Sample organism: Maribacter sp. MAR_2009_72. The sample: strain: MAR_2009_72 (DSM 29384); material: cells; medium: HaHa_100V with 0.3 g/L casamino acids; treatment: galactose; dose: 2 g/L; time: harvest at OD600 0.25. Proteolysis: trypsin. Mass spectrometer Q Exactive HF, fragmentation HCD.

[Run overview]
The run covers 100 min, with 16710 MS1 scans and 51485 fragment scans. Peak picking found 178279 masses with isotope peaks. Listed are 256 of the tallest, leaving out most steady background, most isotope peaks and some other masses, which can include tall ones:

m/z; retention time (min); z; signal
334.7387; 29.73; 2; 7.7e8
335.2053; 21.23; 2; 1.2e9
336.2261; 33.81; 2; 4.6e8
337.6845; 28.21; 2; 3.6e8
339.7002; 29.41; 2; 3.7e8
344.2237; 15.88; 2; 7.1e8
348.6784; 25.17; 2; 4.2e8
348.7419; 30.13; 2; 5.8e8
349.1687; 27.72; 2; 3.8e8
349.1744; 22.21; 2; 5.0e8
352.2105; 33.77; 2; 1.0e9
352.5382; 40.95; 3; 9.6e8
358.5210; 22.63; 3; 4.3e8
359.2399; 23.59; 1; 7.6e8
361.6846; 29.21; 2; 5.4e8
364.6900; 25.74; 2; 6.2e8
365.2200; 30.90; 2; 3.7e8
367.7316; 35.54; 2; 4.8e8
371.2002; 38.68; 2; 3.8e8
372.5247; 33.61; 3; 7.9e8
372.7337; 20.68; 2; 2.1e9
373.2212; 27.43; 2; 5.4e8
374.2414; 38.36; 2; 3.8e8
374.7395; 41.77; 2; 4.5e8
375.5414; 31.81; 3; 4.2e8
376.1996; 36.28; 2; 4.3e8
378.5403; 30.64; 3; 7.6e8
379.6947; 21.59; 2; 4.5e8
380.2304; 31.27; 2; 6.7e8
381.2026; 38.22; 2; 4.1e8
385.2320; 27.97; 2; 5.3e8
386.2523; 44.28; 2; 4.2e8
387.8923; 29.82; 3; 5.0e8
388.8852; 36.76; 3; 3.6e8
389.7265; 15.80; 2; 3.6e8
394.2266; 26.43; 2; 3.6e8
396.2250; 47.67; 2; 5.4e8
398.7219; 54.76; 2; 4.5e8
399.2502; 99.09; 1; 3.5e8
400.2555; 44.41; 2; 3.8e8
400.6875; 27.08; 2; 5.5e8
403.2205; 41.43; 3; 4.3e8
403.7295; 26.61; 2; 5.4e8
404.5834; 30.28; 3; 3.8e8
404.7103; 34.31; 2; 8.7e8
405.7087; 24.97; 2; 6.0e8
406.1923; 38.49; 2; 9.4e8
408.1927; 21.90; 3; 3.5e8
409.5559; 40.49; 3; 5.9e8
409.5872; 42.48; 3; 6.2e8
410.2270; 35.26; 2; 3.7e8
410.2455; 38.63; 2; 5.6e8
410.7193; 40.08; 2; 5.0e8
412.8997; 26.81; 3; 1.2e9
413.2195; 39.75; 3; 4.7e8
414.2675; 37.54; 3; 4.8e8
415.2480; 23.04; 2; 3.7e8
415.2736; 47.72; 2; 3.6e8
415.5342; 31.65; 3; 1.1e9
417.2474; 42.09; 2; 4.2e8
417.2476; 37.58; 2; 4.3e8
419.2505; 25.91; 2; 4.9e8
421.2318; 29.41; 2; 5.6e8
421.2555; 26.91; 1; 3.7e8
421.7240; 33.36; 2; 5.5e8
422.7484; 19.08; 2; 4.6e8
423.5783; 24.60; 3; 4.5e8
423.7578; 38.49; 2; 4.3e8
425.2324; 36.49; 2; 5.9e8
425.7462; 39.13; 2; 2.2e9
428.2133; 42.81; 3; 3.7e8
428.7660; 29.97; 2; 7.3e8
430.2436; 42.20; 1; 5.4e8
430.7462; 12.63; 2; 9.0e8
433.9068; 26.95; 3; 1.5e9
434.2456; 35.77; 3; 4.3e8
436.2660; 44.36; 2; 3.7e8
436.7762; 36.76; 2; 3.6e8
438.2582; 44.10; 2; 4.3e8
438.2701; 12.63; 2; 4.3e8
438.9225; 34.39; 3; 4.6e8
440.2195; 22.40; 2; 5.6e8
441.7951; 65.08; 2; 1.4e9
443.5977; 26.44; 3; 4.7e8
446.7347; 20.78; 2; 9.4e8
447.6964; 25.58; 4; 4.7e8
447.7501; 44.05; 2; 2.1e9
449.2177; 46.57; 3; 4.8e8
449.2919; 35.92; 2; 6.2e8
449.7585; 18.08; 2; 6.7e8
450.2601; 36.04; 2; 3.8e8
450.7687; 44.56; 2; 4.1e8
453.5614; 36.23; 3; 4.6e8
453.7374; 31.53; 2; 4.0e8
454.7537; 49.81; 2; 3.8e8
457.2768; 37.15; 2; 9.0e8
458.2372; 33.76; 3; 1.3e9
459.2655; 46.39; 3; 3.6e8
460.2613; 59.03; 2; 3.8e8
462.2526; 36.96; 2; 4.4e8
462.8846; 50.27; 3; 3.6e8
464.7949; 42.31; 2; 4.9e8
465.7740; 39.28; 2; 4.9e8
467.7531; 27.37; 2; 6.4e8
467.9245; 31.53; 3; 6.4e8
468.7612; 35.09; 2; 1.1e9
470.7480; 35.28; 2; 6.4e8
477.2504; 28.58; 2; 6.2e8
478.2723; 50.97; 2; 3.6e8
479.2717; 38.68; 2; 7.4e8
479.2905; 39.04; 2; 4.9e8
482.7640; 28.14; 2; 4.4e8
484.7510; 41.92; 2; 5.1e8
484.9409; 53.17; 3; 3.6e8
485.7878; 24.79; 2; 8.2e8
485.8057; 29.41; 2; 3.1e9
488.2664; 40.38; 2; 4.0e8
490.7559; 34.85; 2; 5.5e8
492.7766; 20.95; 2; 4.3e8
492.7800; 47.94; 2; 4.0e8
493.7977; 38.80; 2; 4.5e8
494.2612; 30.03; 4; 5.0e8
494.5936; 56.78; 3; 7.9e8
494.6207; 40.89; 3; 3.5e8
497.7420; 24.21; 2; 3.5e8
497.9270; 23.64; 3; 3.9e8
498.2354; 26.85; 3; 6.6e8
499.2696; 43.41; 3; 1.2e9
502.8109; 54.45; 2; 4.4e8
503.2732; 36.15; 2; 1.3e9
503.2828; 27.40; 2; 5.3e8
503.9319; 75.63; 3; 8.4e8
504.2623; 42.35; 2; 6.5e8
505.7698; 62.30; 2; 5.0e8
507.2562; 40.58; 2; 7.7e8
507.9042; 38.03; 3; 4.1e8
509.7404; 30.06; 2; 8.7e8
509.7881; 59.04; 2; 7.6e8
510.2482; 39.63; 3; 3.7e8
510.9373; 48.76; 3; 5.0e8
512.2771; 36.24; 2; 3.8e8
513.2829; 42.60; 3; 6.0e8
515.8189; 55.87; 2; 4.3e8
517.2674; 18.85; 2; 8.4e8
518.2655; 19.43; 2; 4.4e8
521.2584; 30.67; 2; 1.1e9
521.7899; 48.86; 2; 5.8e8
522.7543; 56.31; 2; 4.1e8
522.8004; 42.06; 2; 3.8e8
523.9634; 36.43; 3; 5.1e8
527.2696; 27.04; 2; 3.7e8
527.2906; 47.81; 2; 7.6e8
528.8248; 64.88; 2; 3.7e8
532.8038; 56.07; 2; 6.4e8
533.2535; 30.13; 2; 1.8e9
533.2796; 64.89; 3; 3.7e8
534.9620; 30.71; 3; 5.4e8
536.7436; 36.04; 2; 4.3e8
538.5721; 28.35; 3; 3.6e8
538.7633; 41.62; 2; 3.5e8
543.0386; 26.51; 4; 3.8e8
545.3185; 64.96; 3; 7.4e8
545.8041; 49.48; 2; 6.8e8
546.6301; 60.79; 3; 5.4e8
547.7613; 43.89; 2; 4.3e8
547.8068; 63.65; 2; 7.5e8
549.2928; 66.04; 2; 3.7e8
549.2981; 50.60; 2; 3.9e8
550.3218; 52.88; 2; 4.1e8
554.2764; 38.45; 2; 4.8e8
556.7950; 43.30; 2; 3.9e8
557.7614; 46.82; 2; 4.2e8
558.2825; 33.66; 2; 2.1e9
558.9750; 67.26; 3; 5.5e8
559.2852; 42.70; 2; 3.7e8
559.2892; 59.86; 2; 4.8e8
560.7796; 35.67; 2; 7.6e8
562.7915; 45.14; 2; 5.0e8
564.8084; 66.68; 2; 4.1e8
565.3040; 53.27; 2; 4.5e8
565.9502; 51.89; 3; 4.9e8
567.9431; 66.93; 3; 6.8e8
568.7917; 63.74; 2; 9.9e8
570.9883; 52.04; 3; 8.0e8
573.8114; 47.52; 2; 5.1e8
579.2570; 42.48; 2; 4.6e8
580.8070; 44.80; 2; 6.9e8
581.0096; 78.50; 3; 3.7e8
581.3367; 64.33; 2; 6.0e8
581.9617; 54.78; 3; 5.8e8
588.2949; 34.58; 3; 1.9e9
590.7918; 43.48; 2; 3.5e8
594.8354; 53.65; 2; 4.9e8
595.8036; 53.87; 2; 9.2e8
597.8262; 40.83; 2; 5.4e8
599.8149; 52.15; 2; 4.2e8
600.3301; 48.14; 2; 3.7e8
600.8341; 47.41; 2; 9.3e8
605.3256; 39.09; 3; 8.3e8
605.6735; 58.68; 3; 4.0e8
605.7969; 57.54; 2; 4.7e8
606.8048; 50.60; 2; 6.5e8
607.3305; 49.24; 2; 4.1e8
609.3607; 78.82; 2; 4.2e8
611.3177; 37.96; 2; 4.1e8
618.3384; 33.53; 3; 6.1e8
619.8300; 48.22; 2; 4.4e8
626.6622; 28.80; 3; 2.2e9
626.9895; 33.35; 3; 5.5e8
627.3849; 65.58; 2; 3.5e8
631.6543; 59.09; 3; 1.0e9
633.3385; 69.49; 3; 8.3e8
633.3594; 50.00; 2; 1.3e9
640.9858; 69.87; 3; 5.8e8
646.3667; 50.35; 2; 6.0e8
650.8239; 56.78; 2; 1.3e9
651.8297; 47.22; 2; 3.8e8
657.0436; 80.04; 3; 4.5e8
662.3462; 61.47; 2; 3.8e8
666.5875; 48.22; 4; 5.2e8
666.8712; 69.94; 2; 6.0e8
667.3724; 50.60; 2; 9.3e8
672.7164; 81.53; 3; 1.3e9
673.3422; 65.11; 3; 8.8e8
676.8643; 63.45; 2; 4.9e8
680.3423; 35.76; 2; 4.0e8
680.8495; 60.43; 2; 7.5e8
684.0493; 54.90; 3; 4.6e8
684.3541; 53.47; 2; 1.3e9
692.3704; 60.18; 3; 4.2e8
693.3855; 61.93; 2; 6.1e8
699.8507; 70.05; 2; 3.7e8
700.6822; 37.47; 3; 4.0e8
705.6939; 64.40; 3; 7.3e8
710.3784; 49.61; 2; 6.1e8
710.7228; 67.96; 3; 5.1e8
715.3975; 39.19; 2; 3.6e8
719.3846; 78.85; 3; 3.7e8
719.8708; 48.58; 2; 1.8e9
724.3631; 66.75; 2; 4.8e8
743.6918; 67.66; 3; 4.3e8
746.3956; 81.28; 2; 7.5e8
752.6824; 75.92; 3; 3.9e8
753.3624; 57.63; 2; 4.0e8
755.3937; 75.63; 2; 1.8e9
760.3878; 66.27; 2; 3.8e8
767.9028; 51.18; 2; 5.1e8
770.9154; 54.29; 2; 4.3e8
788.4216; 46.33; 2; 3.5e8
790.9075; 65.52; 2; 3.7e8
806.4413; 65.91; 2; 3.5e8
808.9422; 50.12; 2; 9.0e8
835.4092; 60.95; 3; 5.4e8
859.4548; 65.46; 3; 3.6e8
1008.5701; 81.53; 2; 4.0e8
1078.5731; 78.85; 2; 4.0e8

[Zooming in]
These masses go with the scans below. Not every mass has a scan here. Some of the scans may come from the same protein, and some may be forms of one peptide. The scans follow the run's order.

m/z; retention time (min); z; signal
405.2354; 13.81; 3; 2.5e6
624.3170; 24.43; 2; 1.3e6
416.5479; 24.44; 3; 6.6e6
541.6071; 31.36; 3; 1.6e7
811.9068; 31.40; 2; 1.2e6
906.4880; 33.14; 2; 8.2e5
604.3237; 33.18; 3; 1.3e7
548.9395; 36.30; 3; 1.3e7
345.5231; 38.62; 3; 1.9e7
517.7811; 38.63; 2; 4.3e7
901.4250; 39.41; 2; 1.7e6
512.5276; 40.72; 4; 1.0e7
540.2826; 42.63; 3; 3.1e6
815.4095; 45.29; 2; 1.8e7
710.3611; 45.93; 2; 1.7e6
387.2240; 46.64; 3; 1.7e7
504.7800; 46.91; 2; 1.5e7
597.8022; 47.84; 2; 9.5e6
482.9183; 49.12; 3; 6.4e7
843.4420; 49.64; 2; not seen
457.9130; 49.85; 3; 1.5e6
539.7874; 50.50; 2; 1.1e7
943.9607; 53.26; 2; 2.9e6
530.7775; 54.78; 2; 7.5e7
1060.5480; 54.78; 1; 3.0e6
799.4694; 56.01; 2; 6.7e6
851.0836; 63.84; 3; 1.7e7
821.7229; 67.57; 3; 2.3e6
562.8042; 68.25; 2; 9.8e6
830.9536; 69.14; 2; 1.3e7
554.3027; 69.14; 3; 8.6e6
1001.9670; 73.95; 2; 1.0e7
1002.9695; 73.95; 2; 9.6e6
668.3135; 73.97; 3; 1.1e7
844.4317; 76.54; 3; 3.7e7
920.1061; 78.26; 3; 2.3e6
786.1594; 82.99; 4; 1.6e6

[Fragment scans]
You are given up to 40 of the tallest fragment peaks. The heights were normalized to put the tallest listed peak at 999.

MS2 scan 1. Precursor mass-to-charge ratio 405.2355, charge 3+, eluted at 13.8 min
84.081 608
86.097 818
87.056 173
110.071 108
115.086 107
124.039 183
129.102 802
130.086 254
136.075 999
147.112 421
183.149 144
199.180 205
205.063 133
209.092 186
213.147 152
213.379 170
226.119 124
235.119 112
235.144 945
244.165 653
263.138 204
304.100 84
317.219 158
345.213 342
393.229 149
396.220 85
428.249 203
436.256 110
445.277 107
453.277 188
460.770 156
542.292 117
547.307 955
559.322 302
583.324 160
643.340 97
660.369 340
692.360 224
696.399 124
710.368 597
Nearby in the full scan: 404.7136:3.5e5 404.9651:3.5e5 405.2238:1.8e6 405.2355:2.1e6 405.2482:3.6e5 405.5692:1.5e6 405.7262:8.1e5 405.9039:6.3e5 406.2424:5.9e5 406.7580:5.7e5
Fragment ions:
| m/z | ion |
|---|---|
| 147.112 | y1 +K |
| 317.219 | y3 +GL |
| 445.277 | y4 +Q |
| 559.322 | y5 +N |
| 660.369 | y6 +T |
| 453.277 | b4 |
| 129.102 | y1-18 |
| 130.086 | y1-17 |
| 428.249 | y4-17 |
| 542.292 | y5-17 |
| 643.340 | y6-17 |
| 226.119 | b2-17 |
| 436.256 | b4-17 |
| 87.056 | a1 |
| 84.081 | immonium K-17 |
| 86.097 | immonium L/I |
Best match: NKPLTTNQGLK
P(correct): 0.99
Next best: none in contention

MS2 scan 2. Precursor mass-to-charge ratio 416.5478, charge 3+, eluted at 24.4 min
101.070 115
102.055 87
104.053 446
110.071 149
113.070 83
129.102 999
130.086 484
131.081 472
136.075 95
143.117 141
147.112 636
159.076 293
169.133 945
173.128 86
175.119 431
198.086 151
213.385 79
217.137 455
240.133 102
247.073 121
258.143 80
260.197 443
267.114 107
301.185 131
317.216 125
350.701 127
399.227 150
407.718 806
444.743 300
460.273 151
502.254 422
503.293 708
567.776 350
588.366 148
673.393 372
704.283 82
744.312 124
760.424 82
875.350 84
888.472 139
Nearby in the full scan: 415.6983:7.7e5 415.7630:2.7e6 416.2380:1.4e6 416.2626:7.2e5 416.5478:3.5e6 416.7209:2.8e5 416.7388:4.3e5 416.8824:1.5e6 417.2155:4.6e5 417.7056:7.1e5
Fragment ions:
| m/z | ion |
|---|---|
| 147.112 | y1 +K |
| 260.197 | y2 +L |
| 460.273 | y4 +AE |
| 588.366 | y5 +K |
| 888.472 | y8 +GNE |
| 444.743 | y8^2+ |
| 502.254 | y9^2+ +D |
| 567.776 | y10^2+ +M |
| 129.102 | y1-18 |
| 130.086 | y1-17 |
| 350.701 | y6-17^2+ |
| 407.718 | y7-17^2+ |
| 217.137 | a2 |
| 240.133 | EK-18 internal |
| 247.073 | MD internal |
| 258.143 | EK internal |
| 102.055 | immonium E |
| 104.053 | immonium M |
Best match: LMDGNEKAELK
P(correct): 0.99
Next best: none in contention

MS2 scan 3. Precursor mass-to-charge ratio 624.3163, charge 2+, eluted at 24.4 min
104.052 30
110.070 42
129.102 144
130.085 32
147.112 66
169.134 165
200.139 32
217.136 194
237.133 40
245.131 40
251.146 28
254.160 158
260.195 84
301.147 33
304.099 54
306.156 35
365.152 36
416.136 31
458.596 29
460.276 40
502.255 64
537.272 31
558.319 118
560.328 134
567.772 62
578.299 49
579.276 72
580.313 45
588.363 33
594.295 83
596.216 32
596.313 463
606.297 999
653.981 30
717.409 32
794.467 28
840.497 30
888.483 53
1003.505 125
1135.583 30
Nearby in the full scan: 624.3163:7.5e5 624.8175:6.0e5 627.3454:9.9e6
The same neutral mass as scan 2, at another charge and at about the same time. Shared peaks include scan 2's y1, y2, y4, y5, y8, y9^2+ and y10^2+.
Fragment ions:
| m/z | ion |
|---|---|
| 147.112 | y1 +K |
| 260.195 | y2 +L |
| 460.276 | y4 +AE |
| 588.363 | y5 +K |
| 717.409 | y6 +E |
| 888.483 | y8 +GN |
| 1003.505 | y9 +D |
| 502.255 | y9^2+ |
| 567.772 | y10^2+ +M |
| 245.131 | b2 +LM |
| 129.102 | y1-18 |
| 130.085 | y1-17 |
| 217.136 | a2 |
| 416.136 | DGNE internal |
| 104.052 | immonium M |
Best match: LMDGNEKAELK
P(correct): 0.99
Next best: none in contention

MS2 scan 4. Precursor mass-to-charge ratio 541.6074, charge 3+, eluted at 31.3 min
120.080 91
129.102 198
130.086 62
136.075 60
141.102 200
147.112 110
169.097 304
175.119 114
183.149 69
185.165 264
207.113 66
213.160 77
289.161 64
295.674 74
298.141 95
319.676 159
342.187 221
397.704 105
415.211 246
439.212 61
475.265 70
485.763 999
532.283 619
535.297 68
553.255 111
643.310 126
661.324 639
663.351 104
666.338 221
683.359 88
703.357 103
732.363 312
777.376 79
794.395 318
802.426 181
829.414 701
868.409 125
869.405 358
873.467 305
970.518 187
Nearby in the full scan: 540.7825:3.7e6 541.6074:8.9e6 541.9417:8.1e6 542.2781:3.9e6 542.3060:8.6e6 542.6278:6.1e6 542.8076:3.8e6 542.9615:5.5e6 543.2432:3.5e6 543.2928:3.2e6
Fragment ions:
| m/z | ion |
|---|---|
| 175.119 | y1 +R |
| 289.161 | y2 +N |
| 475.265 | y4 +SV |
| 532.283 | y5 +G |
| 661.324 | y6 +E |
| 732.363 | y7 +A |
| 829.414 | y8 +P |
| 415.211 | y8^2+ |
| 439.212 | b4 |
| 553.255 | b5 +N |
| 666.338 | b6 +L |
| 794.395 | b7 +Q |
| 397.704 | b7^2+ |
| 643.310 | y6-18 |
| 777.376 | b7-17 |
| 141.102 | PA-28 internal |
| 169.097 | PA internal |
| 298.141 | PAE internal |
Best match: MGLHNLQPAEGSVNR
P(correct): 0.99
Next best: none in contention
Apparently also in the isolation window: IPAVQEAVEK (2+, m/z 542.31): y1 147.112, y6 703.357, y7 802.426, y8 873.467, y9 970.518

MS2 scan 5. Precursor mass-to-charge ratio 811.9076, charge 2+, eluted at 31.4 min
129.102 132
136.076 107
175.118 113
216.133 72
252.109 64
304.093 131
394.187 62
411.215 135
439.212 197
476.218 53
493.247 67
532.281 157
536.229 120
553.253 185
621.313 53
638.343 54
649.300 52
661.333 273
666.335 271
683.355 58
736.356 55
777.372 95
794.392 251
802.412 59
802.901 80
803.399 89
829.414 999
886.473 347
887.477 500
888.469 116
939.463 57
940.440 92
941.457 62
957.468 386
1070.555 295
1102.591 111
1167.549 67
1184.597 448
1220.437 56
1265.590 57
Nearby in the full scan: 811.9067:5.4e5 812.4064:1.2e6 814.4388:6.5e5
Same neutral mass as scan 4, at another charge and at about the same time. The peaks in common include scan 4's b4, b5, b6, b7, y1, y5 and y8.
Fragment ions:
| m/z | ion |
|---|---|
| 175.118 | y1 +R |
| 532.281 | y5 |
| 829.414 | y8 +PAE |
| 957.468 | y9 +Q |
| 1070.555 | y10 +L |
| 1184.597 | y11 +N |
| 439.212 | b4 |
| 553.253 | b5 +N |
| 666.335 | b6 +L |
| 794.392 | b7 +Q |
| 939.463 | y9-18 |
| 940.440 | y9-17 |
| 536.229 | b5-17 |
| 777.372 | b7-17 |
| 411.215 | a4 |
| 638.343 | a6 |
| 802.901 | parent-18^2+ |
| 252.109 | HN internal |
| 493.247 | HNLQ internal |
| 803.399 | parent-18^2+ 13C |
Best match: MGLHNLQPAEGSVNR
P(correct): 0.99
Next best: none in contention

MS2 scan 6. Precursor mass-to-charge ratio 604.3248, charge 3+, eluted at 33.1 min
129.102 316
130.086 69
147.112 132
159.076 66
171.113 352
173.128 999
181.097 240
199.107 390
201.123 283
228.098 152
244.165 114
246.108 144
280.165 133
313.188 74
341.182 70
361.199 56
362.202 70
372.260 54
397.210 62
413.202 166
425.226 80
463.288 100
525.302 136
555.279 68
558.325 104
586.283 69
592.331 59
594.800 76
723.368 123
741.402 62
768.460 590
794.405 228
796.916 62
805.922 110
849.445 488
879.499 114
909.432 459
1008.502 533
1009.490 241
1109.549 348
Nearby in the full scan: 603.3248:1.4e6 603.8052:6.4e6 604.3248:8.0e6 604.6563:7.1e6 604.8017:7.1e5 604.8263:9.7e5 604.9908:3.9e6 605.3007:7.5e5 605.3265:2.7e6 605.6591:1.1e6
Fragment ions:
| m/z | ion |
|---|---|
| 147.112 | y1 +K |
| 244.165 | y2 +P |
| 372.260 | y3 +K |
| 558.325 | y5 +GE |
| 768.460 | y7 +PL |
| 741.402 | y14^2+ |
| 805.922 | y15^2+ +E |
| 201.123 | b2 +TV |
| 129.102 | y1-18 |
| 130.086 | y1-17 |
| 879.499 | y8-17 |
| 796.916 | y15-18^2+ |
| 173.128 | a2 |
| 397.210 | PLGE internal |
| 525.302 | PLGEK internal |
Best match: TVEAADSQLQPLGEKPK
P(correct): 0.90
Next best: none in contention

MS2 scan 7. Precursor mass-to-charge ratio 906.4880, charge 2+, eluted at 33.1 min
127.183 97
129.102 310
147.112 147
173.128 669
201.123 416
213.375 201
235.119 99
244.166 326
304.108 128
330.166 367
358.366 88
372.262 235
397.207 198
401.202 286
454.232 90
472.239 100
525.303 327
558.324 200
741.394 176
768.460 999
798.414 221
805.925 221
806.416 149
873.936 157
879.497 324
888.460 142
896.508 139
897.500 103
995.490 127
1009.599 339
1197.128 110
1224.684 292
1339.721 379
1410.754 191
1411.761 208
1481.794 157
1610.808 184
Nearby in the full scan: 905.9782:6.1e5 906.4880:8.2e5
Fragment ions:
| m/z | ion |
|---|---|
| 147.112 | y1 +K |
| 244.166 | y2 +P |
| 372.262 | y3 +K |
| 558.324 | y5 +GE |
| 768.460 | y7 +PL |
| 1009.599 | y9 +LQ |
| 1224.684 | y11 +SQ |
| 1339.721 | y12 +D |
| 1410.754 | y13 +A |
| 1481.794 | y14 +A |
| 741.394 | y14^2+ |
| 805.925 | y15^2+ +E |
| 201.123 | b2 +TV |
| 330.166 | b3 +E |
| 401.202 | b4 +A |
| 472.239 | b5 +A |
| 129.102 | y1-18 |
| 879.497 | y8-17 |
| 454.232 | b5-18 |
| 173.128 | a2 |
| 397.207 | PLGE internal |
| 525.303 | PLGEK internal |
| 1411.761 | y13 13C |
Best match: TVEAADSQLQPLGEKPK via the M+1 peak
P(correct): 0.99
Next best: none in contention

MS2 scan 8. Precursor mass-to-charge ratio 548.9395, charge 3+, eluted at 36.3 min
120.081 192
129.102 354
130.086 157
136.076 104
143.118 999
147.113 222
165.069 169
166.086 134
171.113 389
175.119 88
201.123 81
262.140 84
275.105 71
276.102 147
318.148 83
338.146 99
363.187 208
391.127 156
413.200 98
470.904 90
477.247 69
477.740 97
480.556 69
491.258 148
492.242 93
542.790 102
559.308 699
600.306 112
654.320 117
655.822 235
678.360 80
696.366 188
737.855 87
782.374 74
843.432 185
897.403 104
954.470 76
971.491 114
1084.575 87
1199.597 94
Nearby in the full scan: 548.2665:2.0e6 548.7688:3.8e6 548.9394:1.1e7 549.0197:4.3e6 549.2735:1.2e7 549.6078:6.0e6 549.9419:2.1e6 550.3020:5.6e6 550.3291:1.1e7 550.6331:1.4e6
Fragment ions:
| m/z | ion |
|---|---|
| 147.113 | y1 +K |
| 262.140 | y2 +D |
| 363.187 | y3 +T |
| 559.308 | y5 +PV |
| 696.366 | y6 +H |
| 843.432 | y7 +F |
| 971.491 | y8 +Q |
| 1084.575 | y9 +I |
| 542.790 | y9^2+ |
| 1199.597 | y10 +D |
| 600.306 | y10^2+ |
| 737.855 | y12^2+ +M(+15.99)Q |
| 171.113 | b2 +AV |
| 318.148 | b3 +M(+15.99) |
| 129.102 | y1-18 |
| 130.086 | y1-17 |
| 678.360 | y6-18 |
| 954.470 | y8-17 |
| 477.247 | y8-18^2+ |
| 477.740 | y8-17^2+ |
| 655.822 | y11-17^2+ |
| 143.118 | a2 |
| 201.123 | VT internal |
| 276.102 | M(+15.99)Q internal |
| 391.127 | M(+15.99)QD internal |
| 413.200 | PVTD internal |
| 120.081 | immonium F |
Best match: AVM(+15.99)QDIQFHPVTDK
P(correct): 0.99
Next best: none in contention

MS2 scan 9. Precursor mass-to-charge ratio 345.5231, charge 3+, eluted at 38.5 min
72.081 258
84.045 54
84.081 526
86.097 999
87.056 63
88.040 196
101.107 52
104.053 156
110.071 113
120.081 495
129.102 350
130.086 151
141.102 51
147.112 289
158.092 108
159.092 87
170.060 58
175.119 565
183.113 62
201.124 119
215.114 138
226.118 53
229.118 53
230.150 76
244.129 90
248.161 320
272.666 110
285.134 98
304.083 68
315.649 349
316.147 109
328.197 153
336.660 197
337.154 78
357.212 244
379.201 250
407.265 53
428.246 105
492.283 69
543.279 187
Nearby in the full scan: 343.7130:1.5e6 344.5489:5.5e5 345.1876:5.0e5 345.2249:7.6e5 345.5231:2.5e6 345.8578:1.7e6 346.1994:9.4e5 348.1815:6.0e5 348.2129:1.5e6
Fragment ions:
| m/z | ion |
|---|---|
| 147.112 | y1 +K |
| 248.161 | y2 +T |
| 379.201 | y3 +M |
| 492.283 | y4 +L |
| 244.129 | b2 +KD |
| 357.212 | b3 +I |
| 428.246 | b4 +A |
| 543.279 | b5 +D |
| 129.102 | y1-18 |
| 130.086 | y1-17 |
| 230.150 | y2-18 |
| 226.118 | b2-18 |
| 101.107 | a1 |
| 201.124 | DI-28 internal |
| 229.118 | DI internal |
| 84.081 | immonium K-17 |
| 86.097 | immonium L/I |
| 88.040 | immonium D |
| 104.053 | immonium M |
Best match: KDIADLMTK
P(correct): 0.99
Next best: none in contention

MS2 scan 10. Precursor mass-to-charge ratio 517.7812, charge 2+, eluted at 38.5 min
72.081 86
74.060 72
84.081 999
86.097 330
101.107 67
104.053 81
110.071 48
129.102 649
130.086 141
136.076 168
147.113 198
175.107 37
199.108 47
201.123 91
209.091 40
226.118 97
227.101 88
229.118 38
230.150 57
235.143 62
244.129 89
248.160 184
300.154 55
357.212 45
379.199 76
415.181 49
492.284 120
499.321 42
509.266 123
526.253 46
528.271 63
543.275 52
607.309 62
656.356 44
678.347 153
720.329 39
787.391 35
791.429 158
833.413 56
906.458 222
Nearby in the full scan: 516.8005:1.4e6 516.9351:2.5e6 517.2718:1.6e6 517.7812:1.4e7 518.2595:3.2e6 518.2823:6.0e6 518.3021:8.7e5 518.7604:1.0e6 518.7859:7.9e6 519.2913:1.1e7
Same neutral mass as scan 9, in a different charge state and at about the same time. Shared peaks include that scan's b2, b3, b5, y1, y2, y3 and y4.
Fragment ions:
| m/z | ion |
|---|---|
| 147.113 | y1 +K |
| 248.160 | y2 +T |
| 379.199 | y3 +M |
| 492.284 | y4 +L |
| 607.309 | y5 +D |
| 678.347 | y6 +A |
| 791.429 | y7 +I |
| 906.458 | y8 +D |
| 244.129 | b2 +KD |
| 357.212 | b3 +I |
| 543.275 | b5 +AD |
| 656.356 | b6 +L |
| 129.102 | y1-18 |
| 130.086 | y1-17 |
| 230.150 | y2-18 |
| 226.118 | b2-18 |
| 227.101 | b2-17 |
| 526.253 | b5-17 |
| 101.107 | a1 |
| 509.266 | parent-17^2+ |
| 201.123 | DI-28 internal |
| 229.118 | DI internal |
| 300.154 | DIA internal |
| 415.181 | DIAD internal |
| 74.060 | immonium T |
| 84.081 | immonium K-17 |
| 86.097 | immonium L/I |
| 104.053 | immonium M |
Best match: KDIADLMTK
P(correct): 0.99
Next best: none in contention

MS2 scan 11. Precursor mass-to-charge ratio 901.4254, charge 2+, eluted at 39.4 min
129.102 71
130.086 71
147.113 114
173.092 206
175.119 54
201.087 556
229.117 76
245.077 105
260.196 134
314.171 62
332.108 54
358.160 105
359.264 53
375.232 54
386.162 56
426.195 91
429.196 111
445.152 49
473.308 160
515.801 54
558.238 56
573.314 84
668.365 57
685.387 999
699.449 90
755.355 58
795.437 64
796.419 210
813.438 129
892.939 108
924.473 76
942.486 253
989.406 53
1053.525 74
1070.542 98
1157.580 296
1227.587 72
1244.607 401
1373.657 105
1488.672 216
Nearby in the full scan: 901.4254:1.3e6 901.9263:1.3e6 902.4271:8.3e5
Fragment ions:
| m/z | ion |
|---|---|
| 147.113 | y1 +K |
| 260.196 | y2 +L |
| 359.264 | y3 +V |
| 473.308 | y4 +N |
| 685.387 | y6 +PD |
| 813.438 | y7 +Q |
| 942.486 | y8 +E |
| 1070.542 | y9 +Q |
| 1157.580 | y10 +S |
| 1244.607 | y11 +S |
| 1373.657 | y12 +E |
| 1488.672 | y13 +D |
| 201.087 | b2 +AE |
| 314.171 | b3 +I |
| 429.196 | b4 +D |
| 558.238 | b5 +E |
| 989.406 | b9 |
| 129.102 | y1-18 |
| 130.086 | y1-17 |
| 668.365 | y6-17 |
| 795.437 | y7-18 |
| 796.419 | y7-17 |
| 924.473 | y8-18 |
| 1053.525 | y9-17 |
| 1227.587 | y11-17 |
| 173.092 | a2 |
| 229.117 | ID internal |
| 245.077 | DE internal |
| 332.108 | DES internal |
| 358.160 | EID internal |
| 426.195 | PDNV internal |
Best match: AEIDESSQEQPDNVLK
P(correct): 0.99
Next best: none in contention

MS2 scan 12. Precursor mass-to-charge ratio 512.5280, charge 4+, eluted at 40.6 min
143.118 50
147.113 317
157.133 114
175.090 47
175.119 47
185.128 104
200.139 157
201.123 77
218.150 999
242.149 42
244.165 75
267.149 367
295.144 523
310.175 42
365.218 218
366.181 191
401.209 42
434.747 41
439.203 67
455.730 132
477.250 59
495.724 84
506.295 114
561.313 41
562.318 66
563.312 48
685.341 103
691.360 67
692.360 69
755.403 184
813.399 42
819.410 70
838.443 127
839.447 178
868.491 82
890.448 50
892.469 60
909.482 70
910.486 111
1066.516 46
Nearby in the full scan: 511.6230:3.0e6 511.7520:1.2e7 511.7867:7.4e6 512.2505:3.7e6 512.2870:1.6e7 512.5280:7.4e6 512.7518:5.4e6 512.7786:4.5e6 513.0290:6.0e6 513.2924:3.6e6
Fragment ions:
| m/z | ion |
|---|---|
| 147.113 | y1 +K |
| 755.403 | y7 |
| 868.491 | y8 +I |
| 434.747 | y8^2+ |
| 1066.516 | b9 |
| 561.313 | y11-18^2+ |
| 890.448 | b7-18 |
Best match: KMKEIYDTGIIGDVHTVK
P(correct): 0.60
Next best: none in contention
Apparently also in the isolation window: IAGAGFPVYK (2+, m/z 511.79): b2 185.128, b3 242.149, y2 310.175, y4 506.295, y8 838.443, y9 909.482

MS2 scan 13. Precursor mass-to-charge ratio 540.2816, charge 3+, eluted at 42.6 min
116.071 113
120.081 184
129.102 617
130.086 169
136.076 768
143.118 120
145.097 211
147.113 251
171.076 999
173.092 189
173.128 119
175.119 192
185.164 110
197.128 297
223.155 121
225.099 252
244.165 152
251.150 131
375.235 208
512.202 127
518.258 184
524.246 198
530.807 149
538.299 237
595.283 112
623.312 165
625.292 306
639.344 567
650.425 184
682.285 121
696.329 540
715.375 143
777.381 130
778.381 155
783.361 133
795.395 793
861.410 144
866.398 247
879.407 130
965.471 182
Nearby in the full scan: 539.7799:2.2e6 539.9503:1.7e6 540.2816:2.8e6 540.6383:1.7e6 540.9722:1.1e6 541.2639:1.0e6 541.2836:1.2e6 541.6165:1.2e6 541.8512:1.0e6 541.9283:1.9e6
Fragment ions:
| m/z | ion |
|---|---|
| 175.119 | y1 +R |
| 375.235 | y3 +LS |
| 538.299 | y4 +Y |
| 639.344 | y5 +T |
| 518.258 | b4 |
| 778.381 | b6 +PY |
| 623.312 | y10-17^2+ |
| 861.410 | b7-18 |
| 136.076 | immonium Y |
Best match: KPEYPYTVTYLSR via the M+2 peak
P(correct): 0.99
Next best: none in contention

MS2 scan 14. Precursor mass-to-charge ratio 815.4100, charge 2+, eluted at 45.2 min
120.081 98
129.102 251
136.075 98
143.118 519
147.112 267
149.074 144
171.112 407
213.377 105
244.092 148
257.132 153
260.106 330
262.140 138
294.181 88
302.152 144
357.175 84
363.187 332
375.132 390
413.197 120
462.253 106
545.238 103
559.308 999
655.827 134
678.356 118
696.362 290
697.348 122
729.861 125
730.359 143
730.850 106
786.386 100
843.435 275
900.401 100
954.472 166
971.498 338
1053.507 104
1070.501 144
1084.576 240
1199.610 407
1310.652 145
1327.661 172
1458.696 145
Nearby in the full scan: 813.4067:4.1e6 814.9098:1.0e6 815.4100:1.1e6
Fragment ions:
| m/z | ion |
|---|---|
| 147.112 | y1 +K |
| 262.140 | y2 +D |
| 363.187 | y3 +T |
| 462.253 | y4 +V |
| 559.308 | y5 +P |
| 696.362 | y6 +H |
| 843.435 | y7 +F |
| 971.498 | y8 +Q |
| 1084.576 | y9 +I |
| 1199.610 | y10 +D |
| 1327.661 | y11 +Q |
| 1458.696 | y12 +M |
| 729.861 | y12^2+ |
| 171.112 | b2 +AV |
| 302.152 | b3 +M |
| 545.238 | b5 +QD |
| 786.386 | b7 +IQ |
| 1070.501 | b9 +FH |
| 129.102 | y1-18 |
| 678.356 | y6-18 |
| 954.472 | y8-17 |
| 1310.652 | y11-17 |
| 655.827 | y11-17^2+ |
| 143.118 | a2 |
| 244.092 | QD internal |
| 260.106 | MQ internal |
| 357.175 | QDI internal |
| 375.132 | MQD internal |
| 120.081 | immonium F |
| 730.359 | y12^2+ 13C |
Best match: AVMQDIQFHPVTDK via the M+1 peak
P(correct): 0.99
Next best: none in contention

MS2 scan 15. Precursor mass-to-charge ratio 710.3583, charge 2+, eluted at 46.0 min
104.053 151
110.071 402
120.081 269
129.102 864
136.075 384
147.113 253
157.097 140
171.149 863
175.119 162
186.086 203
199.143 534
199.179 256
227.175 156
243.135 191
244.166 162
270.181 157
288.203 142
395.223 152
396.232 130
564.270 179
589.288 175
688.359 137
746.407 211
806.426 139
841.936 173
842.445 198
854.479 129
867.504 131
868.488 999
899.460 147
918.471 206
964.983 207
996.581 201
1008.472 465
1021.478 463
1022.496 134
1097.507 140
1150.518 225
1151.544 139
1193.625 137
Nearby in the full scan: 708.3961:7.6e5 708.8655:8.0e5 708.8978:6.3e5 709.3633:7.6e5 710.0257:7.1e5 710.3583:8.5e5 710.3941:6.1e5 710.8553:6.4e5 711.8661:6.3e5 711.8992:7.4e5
Fragment ions:
| m/z | ion |
|---|---|
| 147.113 | y1 +K |
| 244.166 | y2 +P |
| 589.288 | y5 +SEE |
| 688.359 | y6 +V |
| 1021.478 | y9 +GEF |
| 1150.518 | y10 +E |
| 157.097 | b2 +GV |
| 270.181 | b3 +I |
| 918.471 | b9 |
| 129.102 | a2 |
| 120.081 | immonium F |
Best match: GVIEGEFVSEEPK
P(correct): 0.90
Next best: none in contention

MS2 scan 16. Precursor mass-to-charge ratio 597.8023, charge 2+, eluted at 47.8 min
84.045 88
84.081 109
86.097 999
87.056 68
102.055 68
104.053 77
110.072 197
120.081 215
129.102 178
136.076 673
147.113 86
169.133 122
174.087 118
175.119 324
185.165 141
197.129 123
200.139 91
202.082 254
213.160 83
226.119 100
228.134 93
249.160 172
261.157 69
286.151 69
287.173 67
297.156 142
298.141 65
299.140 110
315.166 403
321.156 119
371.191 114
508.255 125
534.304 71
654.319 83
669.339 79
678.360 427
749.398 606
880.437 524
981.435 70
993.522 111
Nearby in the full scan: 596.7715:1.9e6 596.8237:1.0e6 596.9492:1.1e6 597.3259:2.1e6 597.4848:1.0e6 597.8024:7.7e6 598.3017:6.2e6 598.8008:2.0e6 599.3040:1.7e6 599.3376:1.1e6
Fragment ions:
| m/z | ion |
|---|---|
| 175.119 | y1 +R |
| 508.255 | y4 +TTM |
| 678.360 | y6 +GI |
| 749.398 | y7 +A |
| 880.437 | y8 +M |
| 993.522 | y9 +L |
| 202.082 | b2 +NS |
| 315.166 | b3 +L |
| 297.156 | b3-18 |
| 298.141 | b3-17 |
| 669.339 | b7-18 |
| 87.056 | a1 |
| 174.087 | a2 |
| 287.173 | a3 |
| 86.097 | immonium L/I |
| 104.053 | immonium M |
Best match: NSLMAGITTMR
P(correct): 0.99
Next best: none in contention
Source protein: Amidohydrolase family protein (V1I91_12195, A0ABU7IV19, Maribacter cobaltidurans)

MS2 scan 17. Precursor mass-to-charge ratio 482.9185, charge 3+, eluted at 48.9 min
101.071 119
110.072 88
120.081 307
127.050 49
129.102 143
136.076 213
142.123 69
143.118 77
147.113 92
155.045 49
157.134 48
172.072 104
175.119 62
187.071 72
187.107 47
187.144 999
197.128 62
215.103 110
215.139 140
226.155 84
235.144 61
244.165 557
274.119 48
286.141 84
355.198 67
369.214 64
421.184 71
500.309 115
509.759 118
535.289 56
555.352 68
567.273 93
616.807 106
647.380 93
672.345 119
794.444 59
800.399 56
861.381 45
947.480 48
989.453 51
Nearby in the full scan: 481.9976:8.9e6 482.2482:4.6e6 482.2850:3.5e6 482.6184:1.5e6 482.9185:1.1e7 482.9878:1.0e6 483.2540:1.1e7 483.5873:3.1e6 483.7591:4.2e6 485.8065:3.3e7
Fragment ions: no assignments
Best match: no confident match

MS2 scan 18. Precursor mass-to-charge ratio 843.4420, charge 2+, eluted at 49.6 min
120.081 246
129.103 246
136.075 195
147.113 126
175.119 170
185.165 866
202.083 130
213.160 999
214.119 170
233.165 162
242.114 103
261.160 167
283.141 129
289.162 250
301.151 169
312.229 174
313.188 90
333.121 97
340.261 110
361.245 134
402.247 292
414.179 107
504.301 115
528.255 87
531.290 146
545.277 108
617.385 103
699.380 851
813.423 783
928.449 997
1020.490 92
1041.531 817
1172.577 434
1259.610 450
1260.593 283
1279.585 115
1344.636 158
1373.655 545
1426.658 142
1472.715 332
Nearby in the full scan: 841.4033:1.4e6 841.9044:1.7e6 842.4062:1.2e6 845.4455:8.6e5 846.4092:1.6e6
Fragment ions:
| m/z | ion |
|---|---|
| 175.119 | y1 +R |
| 289.162 | y2 +N |
| 402.247 | y3 +I |
| 531.290 | y4 +E |
| 699.380 | y6 +PA |
| 813.423 | y7 +N |
| 928.449 | y8 +D |
| 1041.531 | y9 +I |
| 1172.577 | y10 +M |
| 1259.610 | y11 +S |
| 1373.655 | y12 +N |
| 1472.715 | y13 +V |
| 213.160 | b2 +VI |
| 312.229 | b3 +V |
| 185.165 | a2 |
| 202.083 | NS internal |
| 214.119 | VN internal |
| 283.141 | NPA internal |
| 301.151 | VNS internal |
| 333.121 | NSM internal |
Best match: VIVNSMIDNPAEINR via the M+1 peak
P(correct): 0.99
Next best: none in contention

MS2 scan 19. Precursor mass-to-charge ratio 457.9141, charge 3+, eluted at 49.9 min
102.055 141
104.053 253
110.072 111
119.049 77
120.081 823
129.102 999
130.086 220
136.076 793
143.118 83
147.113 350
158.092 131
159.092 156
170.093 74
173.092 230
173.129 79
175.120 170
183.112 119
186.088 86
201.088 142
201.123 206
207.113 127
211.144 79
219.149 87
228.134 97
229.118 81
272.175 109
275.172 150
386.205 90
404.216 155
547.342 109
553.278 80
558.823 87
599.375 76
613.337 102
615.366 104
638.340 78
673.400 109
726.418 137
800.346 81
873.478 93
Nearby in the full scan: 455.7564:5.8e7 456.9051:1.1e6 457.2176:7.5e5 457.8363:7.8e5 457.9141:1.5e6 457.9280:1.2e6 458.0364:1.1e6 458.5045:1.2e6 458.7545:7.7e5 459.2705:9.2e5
Fragment ions:
| m/z | ion |
|---|---|
| 147.113 | y1 +K |
| 613.337 | y5 |
| 726.418 | y6 +I |
| 873.478 | y7 +F |
| 201.088 | b2 +AE |
| 129.102 | y1-18 |
| 130.086 | y1-17 |
| 173.092 | a2 |
| 102.055 | immonium E |
| 110.072 | immonium H |
| 120.081 | immonium F |
Best match: AELNAFIEHSLK
P(correct): 0.90
Next best: none in contention

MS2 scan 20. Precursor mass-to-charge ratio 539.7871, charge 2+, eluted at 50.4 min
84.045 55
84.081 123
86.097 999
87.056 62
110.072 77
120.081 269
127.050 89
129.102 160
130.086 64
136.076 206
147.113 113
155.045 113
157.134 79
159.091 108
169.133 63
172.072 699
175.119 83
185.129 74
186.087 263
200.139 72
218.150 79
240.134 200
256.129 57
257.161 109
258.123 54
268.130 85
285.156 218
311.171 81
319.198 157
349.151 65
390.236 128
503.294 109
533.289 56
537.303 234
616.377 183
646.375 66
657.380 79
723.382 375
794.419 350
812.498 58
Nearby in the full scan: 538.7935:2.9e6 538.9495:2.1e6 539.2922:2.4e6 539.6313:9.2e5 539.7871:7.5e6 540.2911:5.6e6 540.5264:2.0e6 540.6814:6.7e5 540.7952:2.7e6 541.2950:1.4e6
Fragment ions:
| m/z | ion |
|---|---|
| 147.113 | y1 +K |
| 218.150 | y2 +A |
| 319.198 | y3 +T |
| 390.236 | y4 +A |
| 537.303 | y5 +F |
| 723.382 | y6 +W |
| 794.419 | y7 +A |
| 172.072 | b2 +GN |
| 285.156 | b3 +I |
| 129.102 | y1-18 |
| 130.086 | y1-17 |
| 200.139 | y2-18 |
| 155.045 | b2-17 |
| 268.130 | b3-17 |
| 257.161 | a3 |
| 157.134 | IA-28 internal |
| 185.129 | IA internal |
| 258.123 | AW internal |
| 84.081 | immonium K-17 |
| 86.097 | immonium L/I |
| 87.056 | immonium N |
| 120.081 | immonium F |
| 159.091 | immonium W |
Best match: GNIAWFATAK
P(correct): 0.99
Next best: none in contention
Apparently also in the isolation window: ANYIATGNPVLSGAIR (3+, m/z 539.63): y1 175.119, b2 186.087, b3 349.151, y5 503.294, y6 616.377, y8 812.498

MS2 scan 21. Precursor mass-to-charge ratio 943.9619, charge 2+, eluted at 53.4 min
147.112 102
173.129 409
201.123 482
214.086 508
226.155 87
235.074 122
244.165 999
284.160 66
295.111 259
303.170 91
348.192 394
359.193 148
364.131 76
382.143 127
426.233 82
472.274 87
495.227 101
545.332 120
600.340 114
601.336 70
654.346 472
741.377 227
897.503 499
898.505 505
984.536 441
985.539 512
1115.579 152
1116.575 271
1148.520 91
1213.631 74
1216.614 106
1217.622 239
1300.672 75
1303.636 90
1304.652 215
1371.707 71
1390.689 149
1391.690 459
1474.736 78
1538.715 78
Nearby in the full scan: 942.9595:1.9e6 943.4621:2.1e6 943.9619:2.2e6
Fragment ions: no assignments
Best match: unassigned
Seems to contain ions of: TVFMSSTM(+15.99)SPSLQLDPK (2+, m/z 942.96): y1 147.112, b2 201.123, y2 244.165, b3 348.192, y3 359.193, y4 472.274, y8 897.503, y9 984.536

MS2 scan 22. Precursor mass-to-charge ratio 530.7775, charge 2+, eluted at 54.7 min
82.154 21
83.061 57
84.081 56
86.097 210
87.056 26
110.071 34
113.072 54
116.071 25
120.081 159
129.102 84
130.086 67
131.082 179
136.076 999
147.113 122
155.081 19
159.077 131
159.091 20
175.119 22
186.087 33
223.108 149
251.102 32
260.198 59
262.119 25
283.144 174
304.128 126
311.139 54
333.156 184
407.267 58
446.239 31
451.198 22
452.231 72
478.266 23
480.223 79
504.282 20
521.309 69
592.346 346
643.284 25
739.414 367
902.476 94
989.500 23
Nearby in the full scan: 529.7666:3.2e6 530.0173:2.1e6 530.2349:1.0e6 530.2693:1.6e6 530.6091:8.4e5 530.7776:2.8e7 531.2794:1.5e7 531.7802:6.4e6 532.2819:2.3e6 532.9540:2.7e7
Fragment ions:
| m/z | ion |
|---|---|
| 147.113 | y1 +K |
| 260.198 | y2 +I |
| 407.267 | y3 +F |
| 521.309 | y4 +N |
| 592.346 | y5 +A |
| 739.414 | y6 +F |
| 902.476 | y7 +Y |
| 989.500 | y8 +S |
| 159.077 | b2 +AS |
| 129.102 | y1-18 |
| 130.086 | y1-17 |
| 504.282 | y4-17 |
| 304.128 | b3-18 |
| 451.198 | b4-18 |
| 131.082 | a2 |
| 186.087 | AN internal |
| 223.108 | SY-28 internal |
| 251.102 | SY internal |
| 262.119 | NF internal |
| 283.144 | YF-28 internal |
| 311.139 | YF internal |
| 333.156 | FAN internal |
| 446.239 | ANFI internal |
| 480.223 | FANF internal |
| 84.081 | immonium K-17 |
| 86.097 | immonium L/I |
| 87.056 | immonium N |
| 120.081 | immonium F |
| 136.076 | immonium Y |
Best match: ASYFANFIK
P(correct): 0.99
Next best: none in contention

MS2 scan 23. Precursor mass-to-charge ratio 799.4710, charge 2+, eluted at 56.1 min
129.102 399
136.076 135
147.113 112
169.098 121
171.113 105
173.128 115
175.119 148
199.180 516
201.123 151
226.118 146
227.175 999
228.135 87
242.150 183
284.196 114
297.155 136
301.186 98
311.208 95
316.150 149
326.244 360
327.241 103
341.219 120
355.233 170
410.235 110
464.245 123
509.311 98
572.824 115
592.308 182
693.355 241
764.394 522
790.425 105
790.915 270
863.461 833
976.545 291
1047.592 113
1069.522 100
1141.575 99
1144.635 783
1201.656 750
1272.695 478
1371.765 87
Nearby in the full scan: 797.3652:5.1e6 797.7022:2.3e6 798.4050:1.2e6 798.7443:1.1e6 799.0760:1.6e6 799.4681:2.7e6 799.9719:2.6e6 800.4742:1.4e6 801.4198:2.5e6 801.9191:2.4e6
Fragment ions:
| m/z | ion |
|---|---|
| 147.113 | y1 +K |
| 301.186 | y3 +GP |
| 464.245 | y4 +Y |
| 592.308 | y6 +GA |
| 693.355 | y7 +T |
| 764.394 | y8 +A |
| 863.461 | y9 +V |
| 976.545 | y10 +I |
| 1047.592 | y11 +A |
| 1144.635 | y12 +P |
| 572.824 | y12^2+ |
| 1201.656 | y13 +G |
| 1272.695 | y14 +A |
| 1371.765 | y15 +V |
| 227.175 | b2 +LL |
| 326.244 | b3 +V |
| 129.102 | y1-18 |
| 199.180 | a2 |
| 169.098 | PA internal |
| 171.113 | VA internal |
| 226.118 | AGP internal |
| 228.135 | VAG internal |
| 284.196 | LVA internal |
| 297.155 | AGPA internal |
| 341.219 | LVAG internal |
| 355.233 | AIVA internal |
| 136.076 | immonium Y |
Best match: LLVAGPAIVATGAYGPK
P(correct): 0.99
Next best: none in contention
Source protein: Amidohydrolase family protein (V1I91_12195, A0ABU7IV19, Maribacter cobaltidurans)

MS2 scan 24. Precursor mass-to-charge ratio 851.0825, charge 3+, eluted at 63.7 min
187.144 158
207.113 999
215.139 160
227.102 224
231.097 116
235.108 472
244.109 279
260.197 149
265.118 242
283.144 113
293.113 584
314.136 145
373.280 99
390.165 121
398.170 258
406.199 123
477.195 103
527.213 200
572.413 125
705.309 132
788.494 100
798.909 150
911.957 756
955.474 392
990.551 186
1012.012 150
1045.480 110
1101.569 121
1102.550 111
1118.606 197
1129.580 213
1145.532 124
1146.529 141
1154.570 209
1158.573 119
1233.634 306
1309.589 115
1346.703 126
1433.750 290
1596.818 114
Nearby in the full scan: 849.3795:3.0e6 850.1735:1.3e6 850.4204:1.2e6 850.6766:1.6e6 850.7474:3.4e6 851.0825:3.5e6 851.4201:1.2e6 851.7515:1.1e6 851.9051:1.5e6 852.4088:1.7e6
Fragment ions:
| m/z | ion |
|---|---|
| 260.197 | y2 +LK |
| 373.280 | y3 +L |
| 187.144 | y3^2+ |
| 572.413 | y5 +KA |
| 788.494 | y7 +TD |
| 990.551 | y9 +SD |
| 1118.606 | y10 +Q |
| 1233.634 | y11 +D |
| 1433.750 | y13 +SL |
| 1596.818 | y14 +Y |
| 798.909 | y14^2+ |
| 911.957 | y16^2+ +PE |
| 955.474 | y17^2+ +S |
| 1012.012 | y18^2+ +L |
| 235.108 | b2 +SF |
| 398.170 | b3 +Y |
| 527.213 | b4 +E |
| 1145.532 | b20^2+ |
| 1101.569 | y10-17 |
| 207.113 | a2 |
| 227.102 | PE internal |
| 265.118 | YE-28 internal |
| 293.113 | YE internal |
| 314.136 | SPE internal |
| 390.165 | PEY internal |
| 406.199 | YEL internal |
| 477.195 | SPEY internal |
| 705.309 | PEYSLD internal |
Best match: SFYELSPEYSLDQSDTDKALLK via the M+2 peak
P(correct): 0.99
Next best: none in contention

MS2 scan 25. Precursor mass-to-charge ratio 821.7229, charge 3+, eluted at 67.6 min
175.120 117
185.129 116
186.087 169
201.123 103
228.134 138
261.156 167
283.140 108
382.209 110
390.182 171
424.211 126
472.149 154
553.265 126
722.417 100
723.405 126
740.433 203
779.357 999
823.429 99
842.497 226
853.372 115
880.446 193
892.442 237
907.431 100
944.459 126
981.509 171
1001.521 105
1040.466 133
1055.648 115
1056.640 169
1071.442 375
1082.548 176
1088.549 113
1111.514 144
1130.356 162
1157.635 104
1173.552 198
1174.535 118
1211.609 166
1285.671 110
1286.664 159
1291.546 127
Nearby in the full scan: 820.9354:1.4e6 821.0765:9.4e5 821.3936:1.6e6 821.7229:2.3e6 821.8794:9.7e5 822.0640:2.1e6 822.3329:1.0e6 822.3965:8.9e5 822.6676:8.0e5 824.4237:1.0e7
Fragment ions: no assignments
Best match: unassigned

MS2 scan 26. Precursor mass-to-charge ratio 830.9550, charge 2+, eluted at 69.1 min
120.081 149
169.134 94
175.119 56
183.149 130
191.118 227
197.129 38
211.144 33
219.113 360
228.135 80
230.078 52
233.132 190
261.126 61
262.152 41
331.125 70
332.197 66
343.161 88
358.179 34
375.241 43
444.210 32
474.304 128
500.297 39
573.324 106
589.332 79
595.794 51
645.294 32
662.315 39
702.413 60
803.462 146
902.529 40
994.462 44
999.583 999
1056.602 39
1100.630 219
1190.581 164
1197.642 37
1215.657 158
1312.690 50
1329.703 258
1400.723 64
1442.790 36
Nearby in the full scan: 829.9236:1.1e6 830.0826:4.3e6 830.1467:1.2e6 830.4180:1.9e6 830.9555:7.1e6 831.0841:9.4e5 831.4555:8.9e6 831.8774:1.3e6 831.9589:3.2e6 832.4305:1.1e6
Fragment ions:
| m/z | ion |
|---|---|
| 175.119 | y1 +R |
| 262.152 | y2 +S |
| 474.304 | y4 +VL |
| 589.332 | y5 +D |
| 702.413 | y6 +L |
| 803.462 | y7 +T |
| 902.529 | y8 +V |
| 999.583 | y9 +P |
| 500.297 | y9^2+ |
| 1100.630 | y10 +T |
| 1215.657 | y11 +D |
| 1329.703 | y12 +N |
| 1442.790 | y13 +I |
| 219.113 | b2 +AF |
| 332.197 | b3 +I |
| 662.315 | b6 +NDT |
| 1197.642 | y11-18 |
| 645.294 | b6-17 |
| 191.118 | a2 |
| 169.134 | PV-28 internal |
| 197.129 | PV internal |
| 228.135 | IN internal |
| 230.078 | ND internal |
| 331.125 | NDT internal |
| 343.161 | IND internal |
| 444.210 | INDT internal |
| 120.081 | immonium F |
Best match: AFINDTPVTLDVLSR
P(correct): 0.90
Next best: none in contention

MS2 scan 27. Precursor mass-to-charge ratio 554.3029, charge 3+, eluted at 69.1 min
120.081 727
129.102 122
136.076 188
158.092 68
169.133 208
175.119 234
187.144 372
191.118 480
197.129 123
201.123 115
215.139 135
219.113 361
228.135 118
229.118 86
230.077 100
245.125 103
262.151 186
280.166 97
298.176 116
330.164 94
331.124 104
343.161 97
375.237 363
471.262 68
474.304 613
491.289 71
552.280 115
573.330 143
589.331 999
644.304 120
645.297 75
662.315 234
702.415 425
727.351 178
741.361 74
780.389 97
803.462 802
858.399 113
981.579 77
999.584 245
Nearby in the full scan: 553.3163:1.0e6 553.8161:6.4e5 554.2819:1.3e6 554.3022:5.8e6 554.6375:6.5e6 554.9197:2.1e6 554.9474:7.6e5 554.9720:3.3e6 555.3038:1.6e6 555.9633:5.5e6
Same neutral mass as scan 26, at another charge and at about the same time. Recurring here: scan 26's b6, y1, y2, y4, y5, y6, y7 and y9.
Fragment ions:
| m/z | ion |
|---|---|
| 175.119 | y1 +R |
| 262.151 | y2 +S |
| 375.237 | y3 +L |
| 474.304 | y4 +V |
| 589.331 | y5 +D |
| 702.415 | y6 +L |
| 803.462 | y7 +T |
| 999.584 | y9 +PV |
| 219.113 | b2 +AF |
| 662.315 | b6 |
| 158.092 | y1-17 |
| 245.125 | y2-17 |
| 981.579 | y9-18 |
| 491.289 | y9-18^2+ |
| 644.304 | b6-18 |
| 741.361 | b7-18 |
| 191.118 | a2 |
| 169.133 | PV-28 internal |
| 187.144 | TL-28 internal |
| 197.129 | PV internal |
| 201.123 | VT internal |
| 215.139 | TL internal |
| 228.135 | IN internal |
| 229.118 | LD internal |
| 230.077 | ND internal |
| 280.166 | TPV-18 internal |
| 298.176 | TPV internal |
| 330.164 | TLD internal |
| 331.124 | NDT internal |
| 343.161 | IND internal |
| 120.081 | immonium F |
Best match: AFINDTPVTLDVLSR
P(correct): 0.99
Next best: none in contention

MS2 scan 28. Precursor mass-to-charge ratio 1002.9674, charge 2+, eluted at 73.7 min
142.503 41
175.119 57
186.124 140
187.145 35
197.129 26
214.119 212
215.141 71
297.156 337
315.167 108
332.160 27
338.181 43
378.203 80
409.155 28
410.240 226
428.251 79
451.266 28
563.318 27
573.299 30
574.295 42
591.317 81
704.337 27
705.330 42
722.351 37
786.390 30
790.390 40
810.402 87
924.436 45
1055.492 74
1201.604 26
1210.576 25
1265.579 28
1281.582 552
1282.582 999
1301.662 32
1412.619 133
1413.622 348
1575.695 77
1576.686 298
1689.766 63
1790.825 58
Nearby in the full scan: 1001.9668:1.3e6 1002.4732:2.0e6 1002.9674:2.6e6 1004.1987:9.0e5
Fragment ions:
| m/z | ion |
|---|---|
| 175.119 | y1 +R |
| 338.181 | y2 +Y |
| 451.266 | y3 +I |
| 810.402 | y6 +PMM |
| 924.436 | y7 +N |
| 1055.492 | y8 +M |
| 1281.582 | y10 +PE |
| 1412.619 | y11 +M |
| 1575.695 | y12 +Y |
| 214.119 | b2 +NV |
| 315.167 | b3 +T |
| 428.251 | b4 +L |
| 591.317 | b5 +Y |
| 722.351 | b6 +M |
| 297.156 | b3-18 |
| 410.240 | b4-18 |
| 573.299 | b5-18 |
| 574.295 | b5-17 |
| 704.337 | b6-18 |
| 705.330 | b6-17 |
| 186.124 | a2 |
| 563.318 | a5 |
| 187.145 | TL-28 internal |
| 197.129 | TL-18 internal |
| 215.141 | TL internal |
| 378.203 | TLY internal |
| 1282.582 | y10 13C |
| 1413.622 | y11 13C |
| 1576.686 | y12 13C |
Best match: NVTLYMPEMNPMMIYR via the M+2 peak
P(correct): 0.99
Next best: none in contention

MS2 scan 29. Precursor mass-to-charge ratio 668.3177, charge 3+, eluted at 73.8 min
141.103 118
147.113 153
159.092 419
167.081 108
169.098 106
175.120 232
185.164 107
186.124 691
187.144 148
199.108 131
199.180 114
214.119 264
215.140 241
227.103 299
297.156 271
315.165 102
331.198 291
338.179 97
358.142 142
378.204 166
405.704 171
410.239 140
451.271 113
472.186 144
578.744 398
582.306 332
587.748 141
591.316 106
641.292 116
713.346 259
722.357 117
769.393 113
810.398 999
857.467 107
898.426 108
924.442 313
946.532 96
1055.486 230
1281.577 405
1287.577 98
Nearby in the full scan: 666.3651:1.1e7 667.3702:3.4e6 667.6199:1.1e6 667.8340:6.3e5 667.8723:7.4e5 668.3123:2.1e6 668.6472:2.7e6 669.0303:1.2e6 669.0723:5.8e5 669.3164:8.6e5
Fragment ions:
| m/z | ion |
|---|---|
| 175.120 | y1 +R |
| 338.179 | y2 +Y |
| 451.271 | y3 +I |
| 582.306 | y4 +M |
| 713.346 | y5 +M |
| 810.398 | y6 +P |
| 405.704 | y6^2+ |
| 924.442 | y7 +N |
| 1055.486 | y8 +M |
| 1281.577 | y10 +PE |
| 641.292 | y10^2+ |
| 214.119 | b2 +NV |
| 315.165 | b3 +T |
| 591.316 | b5 +LY |
| 722.357 | b6 +M |
| 297.156 | b3-18 |
| 410.239 | b4-18 |
| 186.124 | a2 |
| 187.144 | TL-28 internal |
| 199.108 | PE-28 internal |
| 215.140 | TL internal |
| 227.103 | PE internal |
| 358.142 | MPE internal |
| 378.204 | TLY internal |
| 472.186 | PEMN internal |
Best match: NVTLYMPEMNPMMIYR
P(correct): 0.90
Next best: none in contention

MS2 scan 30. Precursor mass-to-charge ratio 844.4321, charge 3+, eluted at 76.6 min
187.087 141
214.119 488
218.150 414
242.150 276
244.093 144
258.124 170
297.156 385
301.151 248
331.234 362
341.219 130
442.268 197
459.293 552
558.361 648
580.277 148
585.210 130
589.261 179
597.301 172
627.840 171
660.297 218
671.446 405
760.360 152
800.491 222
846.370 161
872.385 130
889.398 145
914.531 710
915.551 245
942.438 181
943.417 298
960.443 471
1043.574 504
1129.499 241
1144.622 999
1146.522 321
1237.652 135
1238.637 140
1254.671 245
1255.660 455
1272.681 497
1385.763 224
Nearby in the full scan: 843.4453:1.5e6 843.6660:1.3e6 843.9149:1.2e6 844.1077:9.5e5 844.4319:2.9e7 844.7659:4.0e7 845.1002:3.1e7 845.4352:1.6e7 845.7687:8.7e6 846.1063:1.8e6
Fragment ions: no assignments
Best match: no confident match

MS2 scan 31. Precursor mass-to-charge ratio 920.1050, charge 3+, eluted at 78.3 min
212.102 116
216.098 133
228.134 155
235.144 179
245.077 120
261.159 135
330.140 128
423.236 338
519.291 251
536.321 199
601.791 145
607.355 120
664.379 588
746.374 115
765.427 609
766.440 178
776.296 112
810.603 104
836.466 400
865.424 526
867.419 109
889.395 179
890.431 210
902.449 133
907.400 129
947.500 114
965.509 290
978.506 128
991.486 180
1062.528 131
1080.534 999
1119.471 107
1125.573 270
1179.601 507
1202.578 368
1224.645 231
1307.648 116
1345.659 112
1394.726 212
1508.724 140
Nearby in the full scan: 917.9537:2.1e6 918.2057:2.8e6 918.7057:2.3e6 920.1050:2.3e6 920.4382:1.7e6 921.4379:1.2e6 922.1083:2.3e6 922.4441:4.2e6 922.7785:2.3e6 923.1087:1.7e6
Fragment ions:
| m/z | ion |
|---|---|
| 423.236 | y3 +TFR |
| 536.321 | y4 +I |
| 607.355 | y5 +A |
| 664.379 | y6 +G |
| 765.427 | y7 +T |
| 836.466 | y8 +A |
| 965.509 | y9 +E |
| 1080.534 | y10 +D |
| 1179.601 | y11 +V |
| 1307.648 | y12 +Q |
| 1508.724 | y14 +NS |
| 907.400 | b8 |
| 519.291 | y4-17 |
| 947.500 | y9-18 |
| 1062.528 | y10-18 |
| 889.395 | b8-18 |
| 1119.471 | b10-18 |
| 235.144 | a2 |
| 216.098 | SQ internal |
| 228.134 | IN internal |
| 245.077 | DE internal |
| 330.140 | NSQ internal |
Best match: VYDEEGTIETINSQVDEATGAITFR
P(correct): 0.99
Next best: none in contention

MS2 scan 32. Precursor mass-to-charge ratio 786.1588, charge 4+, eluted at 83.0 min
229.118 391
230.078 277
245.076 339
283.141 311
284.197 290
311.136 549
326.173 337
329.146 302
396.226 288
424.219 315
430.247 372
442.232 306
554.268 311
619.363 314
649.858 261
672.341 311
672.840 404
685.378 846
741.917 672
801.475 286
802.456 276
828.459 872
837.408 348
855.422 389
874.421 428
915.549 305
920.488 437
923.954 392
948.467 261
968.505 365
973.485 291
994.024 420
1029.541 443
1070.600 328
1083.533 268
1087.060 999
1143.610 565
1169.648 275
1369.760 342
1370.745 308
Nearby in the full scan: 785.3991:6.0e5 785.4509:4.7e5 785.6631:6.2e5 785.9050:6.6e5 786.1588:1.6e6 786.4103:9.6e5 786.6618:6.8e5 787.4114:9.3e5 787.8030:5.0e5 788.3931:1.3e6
Fragment ions: no assignments
Best match: no peptide assigned

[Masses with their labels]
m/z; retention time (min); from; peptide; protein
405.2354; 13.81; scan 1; NKPLTTNQGLK; -
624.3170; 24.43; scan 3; LMDGNEKAELK; -
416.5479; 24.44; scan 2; LMDGNEKAELK; -
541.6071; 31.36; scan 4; MGLHNLQPAEGSVNR; -
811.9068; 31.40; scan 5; MGLHNLQPAEGSVNR; -
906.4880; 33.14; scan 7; TVEAADSQLQPLGEKPK via the M+1 peak; -
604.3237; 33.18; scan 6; TVEAADSQLQPLGEKPK; -
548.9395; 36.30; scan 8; AVM(+15.99)QDIQFHPVTDK; -
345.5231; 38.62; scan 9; KDIADLMTK; -
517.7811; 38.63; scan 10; KDIADLMTK; -
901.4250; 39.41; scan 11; AEIDESSQEQPDNVLK; -
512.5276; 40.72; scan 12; KMKEIYDTGIIGDVHTVK (uncertain); -
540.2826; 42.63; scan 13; KPEYPYTVTYLSR via the M+2 peak; -
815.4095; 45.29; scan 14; AVMQDIQFHPVTDK via the M+1 peak; -
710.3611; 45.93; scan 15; GVIEGEFVSEEPK; -
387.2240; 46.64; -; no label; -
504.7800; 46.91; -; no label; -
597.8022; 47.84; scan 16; NSLMAGITTMR; Amidohydrolase family protein (A0ABU7IV19)
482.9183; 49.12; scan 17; no label; -
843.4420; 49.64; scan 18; VIVNSMIDNPAEINR via the M+1 peak; -
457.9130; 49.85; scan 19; AELNAFIEHSLK; -
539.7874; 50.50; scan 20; GNIAWFATAK; -
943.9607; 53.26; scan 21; no label; -
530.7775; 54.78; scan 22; ASYFANFIK; -
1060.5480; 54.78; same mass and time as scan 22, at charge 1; ASYFANFIK; -
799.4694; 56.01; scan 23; LLVAGPAIVATGAYGPK; Amidohydrolase family protein (A0ABU7IV19)
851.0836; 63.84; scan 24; SFYELSPEYSLDQSDTDKALLK via the M+2 peak; -
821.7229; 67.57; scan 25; no label; -
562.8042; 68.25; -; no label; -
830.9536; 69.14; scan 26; AFINDTPVTLDVLSR; -
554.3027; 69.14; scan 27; AFINDTPVTLDVLSR; -
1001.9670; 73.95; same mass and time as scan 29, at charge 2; NVTLYMPEMNPMMIYR; -
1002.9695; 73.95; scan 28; NVTLYMPEMNPMMIYR via the M+2 peak; -
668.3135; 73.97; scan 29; NVTLYMPEMNPMMIYR; -
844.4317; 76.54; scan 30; no label; -
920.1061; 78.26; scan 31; VYDEEGTIETINSQVDEATGAITFR; -
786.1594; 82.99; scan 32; no label; -

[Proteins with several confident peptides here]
- Scans 16 and 23: 2 peptides of Amidohydrolase family protein (V1I91_12195, A0ABU7IV19, Maribacter cobaltidurans). These scans cover residues 120-130 and 158-174 of its 422 residues.